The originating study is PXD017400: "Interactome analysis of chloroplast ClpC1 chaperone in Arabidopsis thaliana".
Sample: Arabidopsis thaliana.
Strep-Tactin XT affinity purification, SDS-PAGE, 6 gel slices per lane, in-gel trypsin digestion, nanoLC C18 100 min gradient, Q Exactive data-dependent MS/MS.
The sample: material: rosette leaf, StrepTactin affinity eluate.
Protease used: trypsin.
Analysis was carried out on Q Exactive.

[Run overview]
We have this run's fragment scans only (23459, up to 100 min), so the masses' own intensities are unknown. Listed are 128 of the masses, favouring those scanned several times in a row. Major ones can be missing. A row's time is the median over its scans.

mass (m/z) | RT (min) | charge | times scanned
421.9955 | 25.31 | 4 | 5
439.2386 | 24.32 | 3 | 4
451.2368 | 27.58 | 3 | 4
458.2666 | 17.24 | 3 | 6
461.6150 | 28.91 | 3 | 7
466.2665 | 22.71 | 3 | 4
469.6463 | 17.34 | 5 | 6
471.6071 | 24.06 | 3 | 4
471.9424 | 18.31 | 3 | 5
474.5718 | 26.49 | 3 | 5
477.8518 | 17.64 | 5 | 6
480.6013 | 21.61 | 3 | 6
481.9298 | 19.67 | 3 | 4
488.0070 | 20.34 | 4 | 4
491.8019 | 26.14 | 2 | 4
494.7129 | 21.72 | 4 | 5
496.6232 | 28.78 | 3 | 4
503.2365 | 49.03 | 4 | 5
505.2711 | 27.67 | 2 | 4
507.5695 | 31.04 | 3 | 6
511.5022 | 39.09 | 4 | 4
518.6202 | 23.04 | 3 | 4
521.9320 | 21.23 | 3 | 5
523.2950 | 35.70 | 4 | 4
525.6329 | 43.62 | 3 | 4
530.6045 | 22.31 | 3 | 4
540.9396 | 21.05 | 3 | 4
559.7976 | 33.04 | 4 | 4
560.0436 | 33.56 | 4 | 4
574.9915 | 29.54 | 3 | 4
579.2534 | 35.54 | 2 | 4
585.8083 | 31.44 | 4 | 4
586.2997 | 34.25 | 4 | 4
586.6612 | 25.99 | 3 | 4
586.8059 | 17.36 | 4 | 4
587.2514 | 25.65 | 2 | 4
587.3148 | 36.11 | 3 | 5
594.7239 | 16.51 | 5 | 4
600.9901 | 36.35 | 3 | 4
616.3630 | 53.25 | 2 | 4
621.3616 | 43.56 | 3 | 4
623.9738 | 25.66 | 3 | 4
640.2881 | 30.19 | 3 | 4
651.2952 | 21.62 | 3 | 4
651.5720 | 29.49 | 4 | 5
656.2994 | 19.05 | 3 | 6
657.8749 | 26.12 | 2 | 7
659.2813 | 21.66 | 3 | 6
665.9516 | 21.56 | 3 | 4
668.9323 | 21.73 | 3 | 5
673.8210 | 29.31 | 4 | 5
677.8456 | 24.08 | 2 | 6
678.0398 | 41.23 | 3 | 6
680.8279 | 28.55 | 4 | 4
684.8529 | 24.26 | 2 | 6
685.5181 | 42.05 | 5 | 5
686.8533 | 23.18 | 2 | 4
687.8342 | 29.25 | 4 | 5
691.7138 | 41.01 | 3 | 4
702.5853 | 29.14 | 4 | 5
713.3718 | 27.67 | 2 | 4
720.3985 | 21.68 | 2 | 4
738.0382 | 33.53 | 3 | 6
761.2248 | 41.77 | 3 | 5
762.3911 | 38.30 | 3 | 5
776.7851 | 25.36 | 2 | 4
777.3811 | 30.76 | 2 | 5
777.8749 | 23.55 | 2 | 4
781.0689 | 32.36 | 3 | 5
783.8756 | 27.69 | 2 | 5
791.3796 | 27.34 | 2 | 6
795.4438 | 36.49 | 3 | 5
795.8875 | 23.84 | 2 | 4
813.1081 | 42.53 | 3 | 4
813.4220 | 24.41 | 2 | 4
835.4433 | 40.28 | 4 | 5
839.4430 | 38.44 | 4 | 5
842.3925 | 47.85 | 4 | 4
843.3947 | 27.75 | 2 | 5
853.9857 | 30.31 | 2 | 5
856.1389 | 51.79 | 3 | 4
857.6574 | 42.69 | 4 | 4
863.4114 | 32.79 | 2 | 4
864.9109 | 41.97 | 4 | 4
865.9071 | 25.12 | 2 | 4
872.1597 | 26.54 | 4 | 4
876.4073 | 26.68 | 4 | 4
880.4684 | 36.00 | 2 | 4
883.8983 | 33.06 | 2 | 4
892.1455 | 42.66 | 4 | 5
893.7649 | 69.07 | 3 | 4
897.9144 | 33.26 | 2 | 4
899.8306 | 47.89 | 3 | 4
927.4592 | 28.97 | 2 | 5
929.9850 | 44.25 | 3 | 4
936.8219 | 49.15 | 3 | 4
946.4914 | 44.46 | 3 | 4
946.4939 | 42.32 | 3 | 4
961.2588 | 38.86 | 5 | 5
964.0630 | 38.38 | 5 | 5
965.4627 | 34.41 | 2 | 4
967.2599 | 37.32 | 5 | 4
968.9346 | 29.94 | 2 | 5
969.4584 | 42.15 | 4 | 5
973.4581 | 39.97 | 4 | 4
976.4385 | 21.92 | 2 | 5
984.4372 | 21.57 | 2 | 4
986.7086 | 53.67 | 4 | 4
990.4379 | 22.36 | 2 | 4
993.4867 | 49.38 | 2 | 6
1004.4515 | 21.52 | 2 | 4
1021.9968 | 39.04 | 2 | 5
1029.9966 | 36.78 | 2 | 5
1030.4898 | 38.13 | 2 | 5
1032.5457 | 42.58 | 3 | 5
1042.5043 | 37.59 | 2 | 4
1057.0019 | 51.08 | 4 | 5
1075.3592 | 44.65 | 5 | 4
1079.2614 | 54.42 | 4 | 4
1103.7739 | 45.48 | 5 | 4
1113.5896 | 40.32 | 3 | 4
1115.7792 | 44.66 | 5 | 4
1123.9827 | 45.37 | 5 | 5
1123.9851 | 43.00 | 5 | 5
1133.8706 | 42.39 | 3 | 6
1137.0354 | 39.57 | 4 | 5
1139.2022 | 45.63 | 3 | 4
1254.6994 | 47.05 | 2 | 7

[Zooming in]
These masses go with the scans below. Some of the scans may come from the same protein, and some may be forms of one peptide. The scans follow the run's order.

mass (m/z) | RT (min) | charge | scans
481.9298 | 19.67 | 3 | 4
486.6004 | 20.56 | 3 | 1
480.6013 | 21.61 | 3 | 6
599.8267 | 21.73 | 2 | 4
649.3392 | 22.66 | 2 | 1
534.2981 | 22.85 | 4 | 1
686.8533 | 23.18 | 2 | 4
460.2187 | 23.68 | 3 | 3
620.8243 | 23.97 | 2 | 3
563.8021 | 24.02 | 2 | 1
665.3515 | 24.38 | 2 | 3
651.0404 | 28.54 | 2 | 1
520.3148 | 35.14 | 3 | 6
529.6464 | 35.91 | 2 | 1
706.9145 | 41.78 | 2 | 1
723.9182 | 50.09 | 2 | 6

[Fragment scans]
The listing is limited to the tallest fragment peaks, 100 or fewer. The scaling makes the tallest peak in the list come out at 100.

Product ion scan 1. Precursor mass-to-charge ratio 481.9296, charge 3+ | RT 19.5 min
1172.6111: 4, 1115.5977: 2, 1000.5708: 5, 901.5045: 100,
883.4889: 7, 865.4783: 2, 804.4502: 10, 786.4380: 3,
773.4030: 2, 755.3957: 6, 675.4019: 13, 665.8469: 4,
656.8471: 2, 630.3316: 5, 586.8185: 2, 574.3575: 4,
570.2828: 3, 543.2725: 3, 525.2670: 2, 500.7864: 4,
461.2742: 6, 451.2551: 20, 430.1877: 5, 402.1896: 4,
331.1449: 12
Best candidate: IASGDVPETIEGKK
Probability: 0.99
Next best: none found
From: Chaperone protein ClpC1, chloroplastic (CLPC1, Q9FI56)
Annotation: 461.2742 -> y4+ | 574.3575 -> y5+ | 675.4019 -> y6+ | 804.4502 -> y7+ | 901.5045 -> y8+ | 451.2551 -> y8++ | 1000.5708 -> y9+ | 500.7864 -> y9++ | 1115.5977 -> y10+ | 1172.6111 -> y11+ | 586.8185 -> y11++ | 630.3316 -> y12++ | 665.8469 -> y13++ | 543.2725 -> b6+ | 786.4380 -> y7-H2O+ | 883.4889 -> y8-H2O+ | 656.8471 -> y13-H2O++ | 525.2670 -> b6-H2O+ | 570.2828 -> internal PETIE

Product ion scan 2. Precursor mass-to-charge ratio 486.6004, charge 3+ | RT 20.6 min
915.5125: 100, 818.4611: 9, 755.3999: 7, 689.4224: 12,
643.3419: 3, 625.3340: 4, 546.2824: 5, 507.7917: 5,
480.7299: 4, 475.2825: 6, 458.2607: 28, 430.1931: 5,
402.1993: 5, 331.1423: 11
Best candidate: IASGDVPETIE[+14.0157]GKK
Probability: 0.20
Next best: IASGDVPETIEGK[+14.0157]K, probability 0.15
Localization is not certain.
From: Chaperone protein ClpC1, chloroplastic (CLPC1, Q9FI56), if the peptide is right
Annotation for the leading candidate: 475.2825 -> y4+ | 689.4224 -> y6+ | 818.4611 -> y7+ | 915.5125 -> y8+ | 458.2607 -> y8++ | 507.7917 -> y9++

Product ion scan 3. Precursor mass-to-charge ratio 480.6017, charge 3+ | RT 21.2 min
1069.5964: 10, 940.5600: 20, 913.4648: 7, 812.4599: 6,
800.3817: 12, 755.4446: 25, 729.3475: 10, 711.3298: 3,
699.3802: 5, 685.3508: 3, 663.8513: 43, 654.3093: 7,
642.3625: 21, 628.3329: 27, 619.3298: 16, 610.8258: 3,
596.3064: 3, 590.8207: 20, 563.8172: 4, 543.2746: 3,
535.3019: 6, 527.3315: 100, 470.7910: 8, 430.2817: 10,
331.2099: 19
Best candidate: LAE[+57.0215]EGKLDPVVGR
Probability: 0.55
Next best: LAEE[+57.0215]GKLDPVVGR, probability 0.15
Localization is not certain.
From: Chaperone protein ClpC1, chloroplastic (CLPC1, Q9FI56) (or a close relative), if the peptide is right
Annotation for the leading candidate: 331.2099 -> y3+ | 430.2817 -> y4+ | 527.3315 -> y5+ | 642.3625 -> y6+ | 755.4446 -> y7+ | 940.5600 -> y9+ | 470.7910 -> y9++ | 1069.5964 -> y10+ | 535.3019 -> y10++ | 628.3329 -> y11++ | 663.8513 -> y12++ | 685.3508 -> b6+ | 913.4648 -> b8+ | 619.3298 -> y11-H2O++ | 596.3064 -> b11-NH3++

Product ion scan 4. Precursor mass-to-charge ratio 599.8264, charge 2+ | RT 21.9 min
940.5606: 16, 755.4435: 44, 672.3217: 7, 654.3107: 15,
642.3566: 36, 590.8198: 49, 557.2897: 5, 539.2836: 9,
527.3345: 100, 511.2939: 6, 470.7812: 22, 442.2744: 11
Best candidate: EEGKLDPVVGR
Probability: 0.99
Next best: none found
From: Chaperone protein ClpC1, chloroplastic (CLPC1, Q9FI56) (or a close relative)
Annotation: 527.3345 -> y5+ | 642.3566 -> y6+ | 755.4435 -> y7+ | 442.2744 -> y8++ | 940.5606 -> y9+ | 470.7812 -> y9++ | 557.2897 -> b5+ | 672.3217 -> b6+ | 539.2836 -> b5-H2O+ | 654.3107 -> b6-H2O+ | 590.8198 -> p-H2O++

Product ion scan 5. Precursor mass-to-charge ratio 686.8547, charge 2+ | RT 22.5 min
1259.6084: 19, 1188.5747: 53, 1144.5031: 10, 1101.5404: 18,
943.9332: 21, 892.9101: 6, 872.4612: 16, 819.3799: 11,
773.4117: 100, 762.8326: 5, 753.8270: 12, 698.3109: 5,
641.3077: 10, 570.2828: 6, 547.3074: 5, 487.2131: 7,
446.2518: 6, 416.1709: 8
Best candidate: IASGD[+57.0215]VPETIEGK
Probability: 0.75
Next best: none found
From: Chaperone protein ClpC1, chloroplastic (CLPC1, Q9FI56) (or a close relative), if the peptide is right
Annotation: 547.3074 -> y5+ | 1101.5404 -> y10+ | 1188.5747 -> y11+ | 1259.6084 -> y12+

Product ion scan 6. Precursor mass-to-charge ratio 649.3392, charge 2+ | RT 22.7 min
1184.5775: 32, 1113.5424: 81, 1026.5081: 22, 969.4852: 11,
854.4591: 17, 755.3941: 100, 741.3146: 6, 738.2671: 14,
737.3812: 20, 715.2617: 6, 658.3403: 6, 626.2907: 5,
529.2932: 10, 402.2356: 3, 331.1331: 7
Best candidate: IASGDVPET[-18.0106]IEGK
Probability: 0.40
Next best: IASGDVPETIE[-18.0106]GK, probability 0.35; IASGDVPE[-18.0106]TIEGK, probability 0.10
Localization is not certain.
From: Chaperone protein ClpC1, chloroplastic (CLPC1, Q9FI56) (or a close relative)
Annotation for the leading candidate: 529.2932 -> y5+ | 658.3403 -> y6+ | 755.3941 -> y7+ | 854.4591 -> y8+ | 969.4852 -> y9+ | 1026.5081 -> y10+ | 1113.5424 -> y11+ | 1184.5775 -> y12+ | 737.3812 -> y7-H2O+

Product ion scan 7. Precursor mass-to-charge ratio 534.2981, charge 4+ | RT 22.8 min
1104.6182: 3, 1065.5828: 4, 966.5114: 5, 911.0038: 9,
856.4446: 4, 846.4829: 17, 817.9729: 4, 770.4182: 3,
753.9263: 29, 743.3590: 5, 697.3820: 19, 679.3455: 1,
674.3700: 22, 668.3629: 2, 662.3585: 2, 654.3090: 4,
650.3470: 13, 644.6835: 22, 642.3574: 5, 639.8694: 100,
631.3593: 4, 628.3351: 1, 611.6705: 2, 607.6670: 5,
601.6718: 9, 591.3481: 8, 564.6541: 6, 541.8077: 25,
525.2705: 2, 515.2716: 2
Best candidate: LAEEGKLDPVVGRQPQIER
Probability: 0.99
Next best: none found
From: Chaperone protein ClpC1, chloroplastic (CLPC1, Q9FI56) (or a close relative)
Annotation: 642.3574 -> y5+ | 770.4182 -> y6+ | 541.8077 -> y9++ | 591.3481 -> y10++ | 639.8694 -> y11++ | 697.3820 -> y12++ | 753.9263 -> y13++ | 817.9729 -> y14++ | 846.4829 -> y15++ | 564.6541 -> y15+++ | 911.0038 -> y16++ | 607.6670 -> y16+++ | 674.3700 -> y18+++ | 628.3351 -> b6+ | 856.4446 -> b8+ | 966.5114 -> y8-NH3+ | 1065.5828 -> y9-NH3+ | 631.3593 -> y11-NH3++

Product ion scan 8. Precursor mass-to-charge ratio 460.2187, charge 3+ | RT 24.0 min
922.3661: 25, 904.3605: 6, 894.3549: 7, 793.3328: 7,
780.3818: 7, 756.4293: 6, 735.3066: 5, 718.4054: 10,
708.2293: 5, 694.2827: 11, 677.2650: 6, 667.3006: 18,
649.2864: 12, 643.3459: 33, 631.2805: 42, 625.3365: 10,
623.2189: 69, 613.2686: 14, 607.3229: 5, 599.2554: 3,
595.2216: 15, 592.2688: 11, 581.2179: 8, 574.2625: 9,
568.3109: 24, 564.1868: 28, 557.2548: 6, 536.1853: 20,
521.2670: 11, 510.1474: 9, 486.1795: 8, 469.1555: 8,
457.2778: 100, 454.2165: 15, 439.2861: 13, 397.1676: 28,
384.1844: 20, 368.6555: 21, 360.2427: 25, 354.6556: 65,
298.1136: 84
Best candidate: NNPC[+57.0215]LIGEPGVGK and an aluminium ion in place of three protons (+23.958 Da), position not fixed by the fragments
Probability: 0.40
Next best: none found
From: Chaperone protein ClpC1, chloroplastic (CLPC1, Q9FI56) (or a close relative), if the peptide is right
Annotation: 457.2778 -> y5+ | 667.3006 -> y7+ | 780.3818 -> y8+ | 486.1795 -> b4+ | 599.2554 -> b5+ | 922.3661 -> b8+ | 592.2688 -> y6-H2O+ | 649.2864 -> y7-H2O+ | 469.1555 -> b4-NH3+ | 904.3605 -> b8-H2O+ | 454.2165 -> p-H2O+++ | 694.2827 -> internal PC[+57.0215]LIGE[+23.9581]

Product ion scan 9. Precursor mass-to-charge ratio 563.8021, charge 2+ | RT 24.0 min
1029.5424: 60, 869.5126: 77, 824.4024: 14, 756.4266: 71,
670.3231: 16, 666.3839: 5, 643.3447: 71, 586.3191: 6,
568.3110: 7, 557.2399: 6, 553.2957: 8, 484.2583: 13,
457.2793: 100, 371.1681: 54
Best candidate: PC[+57.0215]LIGEPGVGK
Probability: 0.99
Next best: none found
From: Chaperone protein ClpC1, chloroplastic (CLPC1, Q9FI56) (or a close relative)
Annotation: 457.2793 -> y5+ | 586.3191 -> y6+ | 643.3447 -> y7+ | 756.4266 -> y8+ | 869.5126 -> y9+ | 1029.5424 -> y10+ | 371.1681 -> b3+ | 484.2583 -> b4+ | 670.3231 -> b6+ | 824.4024 -> b8+ | 568.3110 -> y6-H2O+

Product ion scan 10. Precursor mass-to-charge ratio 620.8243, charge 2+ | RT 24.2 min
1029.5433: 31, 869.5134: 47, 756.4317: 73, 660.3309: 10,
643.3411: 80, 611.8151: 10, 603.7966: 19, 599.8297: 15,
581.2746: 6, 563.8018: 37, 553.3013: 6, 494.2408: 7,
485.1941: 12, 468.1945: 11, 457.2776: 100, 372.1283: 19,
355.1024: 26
Relative to scan 9, the neutral mass is about 114.04 Da heavier. The peaks in common include scan 9's y5+, y7+, y8+, y9+ and y10+.
Best candidate: NPC[+57.0215]LIGEPGVGK
Probability: 0.99
Next best: none found
From: Chaperone protein ClpC1, chloroplastic (CLPC1, Q9FI56) (or a close relative)
Annotation: 457.2776 -> y5+ | 643.3411 -> y7+ | 756.4317 -> y8+ | 869.5134 -> y9+ | 1029.5433 -> y10+ | 563.8018 -> y11++ | 468.1945 -> b4-NH3+ | 581.2746 -> b5-NH3+ | 611.8151 -> p-H2O++

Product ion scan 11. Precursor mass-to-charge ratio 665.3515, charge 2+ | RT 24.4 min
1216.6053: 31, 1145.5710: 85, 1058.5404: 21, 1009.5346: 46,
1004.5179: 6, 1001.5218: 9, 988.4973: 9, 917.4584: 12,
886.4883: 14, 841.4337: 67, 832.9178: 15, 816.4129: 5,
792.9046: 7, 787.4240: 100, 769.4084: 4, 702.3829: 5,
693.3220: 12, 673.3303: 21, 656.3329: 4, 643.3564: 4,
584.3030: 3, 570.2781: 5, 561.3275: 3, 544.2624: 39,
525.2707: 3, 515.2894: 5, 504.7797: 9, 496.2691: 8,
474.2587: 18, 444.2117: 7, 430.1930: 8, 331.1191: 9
Against scan 1, the neutral mass is about 114.08 Da lighter. Shifted by that mass: that scan's y6+ to 561.3275 (y5+ here), y8+ to 787.4240 (y7+ here), y9+ to 886.4883 (y8+ here), y10+ to 1001.5218 (y9+ here), y11+ to 1058.5404 (y10+ here).
Best candidate: IASGDVPETIE[+14.0157]GK
Probability: 0.60
Next best: IASGDVPE[+14.0157]TIEGK, probability 0.20; IASGDVPETIEGK[+14.0157], probability 0.05
Localization is not certain.
From: Chaperone protein ClpC1, chloroplastic (CLPC1, Q9FI56) (or a close relative)
Annotation for the leading candidate: 561.3275 -> y5+ | 787.4240 -> y7+ | 886.4883 -> y8+ | 1001.5218 -> y9+ | 1058.5404 -> y10+ | 1145.5710 -> y11+ | 1216.6053 -> y12+ | 444.2117 -> b5+ | 769.4084 -> y7-H2O+ | 525.2707 -> b6-H2O+

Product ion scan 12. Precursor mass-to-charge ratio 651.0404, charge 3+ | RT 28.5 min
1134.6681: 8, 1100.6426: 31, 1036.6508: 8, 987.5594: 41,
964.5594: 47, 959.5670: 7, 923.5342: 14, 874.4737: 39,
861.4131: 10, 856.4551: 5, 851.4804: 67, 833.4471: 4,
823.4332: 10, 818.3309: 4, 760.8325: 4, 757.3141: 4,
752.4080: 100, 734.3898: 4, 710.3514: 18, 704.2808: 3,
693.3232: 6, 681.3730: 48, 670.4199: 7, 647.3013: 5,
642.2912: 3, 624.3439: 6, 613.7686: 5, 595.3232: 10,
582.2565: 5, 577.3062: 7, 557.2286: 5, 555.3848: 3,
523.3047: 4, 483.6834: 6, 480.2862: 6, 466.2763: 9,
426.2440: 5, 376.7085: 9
Best candidate: KVITLDM[+15.9949]GLLVAGTK[+57.0215]YR
Probability: 0.70
Next best: none found
From: Chaperone protein ClpC1, chloroplastic (CLPC1, Q9FI56), if the peptide is right
Annotation: 523.3047 -> y3+ | 624.3439 -> y4+ | 681.3730 -> y5+ | 752.4080 -> y6+ | 376.7085 -> y6++ | 851.4804 -> y7+ | 426.2440 -> y7++ | 964.5594 -> y8+ | 1134.6681 -> y10+ | 555.3848 -> b5+ | 670.4199 -> b6+ | 874.4737 -> b8+ | 987.5594 -> b9+ | 1100.6426 -> b10+ | 734.3898 -> y6-H2O+ | 856.4551 -> b8-H2O+ | 1036.6508 -> b10-CH4SO+ | 959.5670 -> a9+

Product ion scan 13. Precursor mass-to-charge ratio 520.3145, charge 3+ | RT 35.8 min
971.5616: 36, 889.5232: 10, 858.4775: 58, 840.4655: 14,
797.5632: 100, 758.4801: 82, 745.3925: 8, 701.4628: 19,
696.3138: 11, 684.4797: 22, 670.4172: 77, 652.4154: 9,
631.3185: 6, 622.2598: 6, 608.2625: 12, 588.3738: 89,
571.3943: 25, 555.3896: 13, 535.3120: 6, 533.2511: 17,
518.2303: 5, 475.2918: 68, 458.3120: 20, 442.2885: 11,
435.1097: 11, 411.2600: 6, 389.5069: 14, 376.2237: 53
Best candidate: KVITLDMGLLVAGTK
Probability: 0.99
Next best: none found
From: Chaperone protein ClpC1, chloroplastic (CLPC1, Q9FI56)
Annotation: 376.2237 -> y4+ | 475.2918 -> y5+ | 588.3738 -> y6+ | 701.4628 -> y7+ | 758.4801 -> y8+ | 889.5232 -> y9+ | 555.3896 -> b5+ | 670.4172 -> b6+ | 858.4775 -> b8+ | 971.5616 -> b9+ | 652.4154 -> b6-H2O+ | 840.4655 -> b8-H2O+

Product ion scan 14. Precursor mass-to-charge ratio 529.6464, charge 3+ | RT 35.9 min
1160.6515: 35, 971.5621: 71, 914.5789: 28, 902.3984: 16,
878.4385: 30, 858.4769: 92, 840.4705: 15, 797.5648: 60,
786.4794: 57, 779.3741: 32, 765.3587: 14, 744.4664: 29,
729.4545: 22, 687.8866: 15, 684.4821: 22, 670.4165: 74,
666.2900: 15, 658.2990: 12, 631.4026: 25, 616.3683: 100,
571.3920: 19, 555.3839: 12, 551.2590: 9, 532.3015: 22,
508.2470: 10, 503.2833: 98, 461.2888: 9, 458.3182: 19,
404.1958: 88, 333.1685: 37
Best candidate: KVITLDMGLLVAGT[+27.9949]K
Probability: 0.35
Next best: none found
From: Chaperone protein ClpC1, chloroplastic (CLPC1, Q9FI56), if the peptide is right
Annotation: 503.2833 -> y5+ | 616.3683 -> y6+ | 729.4545 -> y7+ | 786.4794 -> y8+ | 555.3839 -> b5+ | 670.4165 -> b6+ | 858.4769 -> b8+ | 971.5621 -> b9+ | 840.4705 -> b8-H2O+

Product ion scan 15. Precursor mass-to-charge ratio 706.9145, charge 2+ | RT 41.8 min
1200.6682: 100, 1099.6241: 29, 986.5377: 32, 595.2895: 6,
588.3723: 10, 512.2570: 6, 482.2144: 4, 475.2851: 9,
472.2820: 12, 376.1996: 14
Best candidate: VITLD[-18.0106]MGLLVAGTK
Probability: 0.35
Next best: none found
From: Chaperone protein ClpC1, chloroplastic (CLPC1, Q9FI56) (or a close relative), if the peptide is right
Annotation: 475.2851 -> y5+ | 588.3723 -> y6+ | 986.5377 -> y10+ | 1099.6241 -> y11+ | 1200.6682 -> y12+

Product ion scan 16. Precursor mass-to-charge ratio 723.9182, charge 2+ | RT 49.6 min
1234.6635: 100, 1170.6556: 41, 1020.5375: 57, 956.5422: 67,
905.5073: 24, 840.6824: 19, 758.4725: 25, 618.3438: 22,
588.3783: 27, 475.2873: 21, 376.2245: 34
Against scan 13, the neutral mass is about 112.10 Da lighter. The peaks in common include that scan's y4+, y5+, y6+ and y8+.
Best candidate: VITLDM[+15.9949]GLLVAGTK
Probability: 0.99
Next best: none found
From: Chaperone protein ClpC1, chloroplastic (CLPC1, Q9FI56) (or a close relative)
Annotation: 376.2245 -> y4+ | 475.2873 -> y5+ | 588.3783 -> y6+ | 758.4725 -> y8+ | 905.5073 -> y9+ | 1020.5375 -> y10+ | 1234.6635 -> y12+ | 956.5422 -> y10-CH4SO+

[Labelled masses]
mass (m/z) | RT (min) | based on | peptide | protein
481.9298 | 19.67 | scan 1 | IASGDVPETIEGKK | CLPC1
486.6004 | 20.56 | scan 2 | IASGDVPETIE[+14.0157]GKK (only a guess) | CLPC1, if the peptide is right
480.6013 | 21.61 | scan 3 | LAE[+57.0215]EGKLDPVVGR (uncertain) | CLPC1 (or a close relative), if the peptide is right
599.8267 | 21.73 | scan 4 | EEGKLDPVVGR | CLPC1 (or a close relative)
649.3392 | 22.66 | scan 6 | IASGDVPET[-18.0106]IEGK (site uncertain) | CLPC1 (or a close relative)
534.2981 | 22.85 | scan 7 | LAEEGKLDPVVGRQPQIER | CLPC1 (or a close relative)
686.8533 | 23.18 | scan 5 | IASGD[+57.0215]VPETIEGK (uncertain) | CLPC1 (or a close relative), if the peptide is right
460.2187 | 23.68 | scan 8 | NNPC[+57.0215]LIGEPGVGK and an aluminium ion in place of three protons (+23.958 Da), position not fixed by the fragments (only a guess) | CLPC1 (or a close relative), if the peptide is right
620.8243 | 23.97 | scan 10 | NPC[+57.0215]LIGEPGVGK | CLPC1 (or a close relative)
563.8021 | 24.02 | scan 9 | PC[+57.0215]LIGEPGVGK | CLPC1 (or a close relative)
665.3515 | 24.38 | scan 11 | IASGDVPETIE[+14.0157]GK (site uncertain) | CLPC1 (or a close relative)
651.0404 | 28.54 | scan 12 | KVITLDM[+15.9949]GLLVAGTK[+57.0215]YR (uncertain) | CLPC1, if the peptide is right
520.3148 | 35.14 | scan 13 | KVITLDMGLLVAGTK | CLPC1
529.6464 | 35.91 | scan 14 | KVITLDMGLLVAGT[+27.9949]K (only a guess) | CLPC1, if the peptide is right
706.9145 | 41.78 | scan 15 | VITLD[-18.0106]MGLLVAGTK (only a guess) | CLPC1 (or a close relative), if the peptide is right
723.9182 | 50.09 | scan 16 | VITLDM[+15.9949]GLLVAGTK | CLPC1 (or a close relative)

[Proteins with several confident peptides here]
- Scans 1, 4, 6, 7, 9, 10, 11, 13 and 16: 8 peptides of Chaperone protein ClpC1, chloroplastic (CLPC1, Q9FI56). These scans cover residues 267-285, 297-308 and 319-346 of its 929 residues. 6 of the peptides could also come from a close relative. Scans 2, 3, 5, 8, 12, 14 and 15 may belong here too.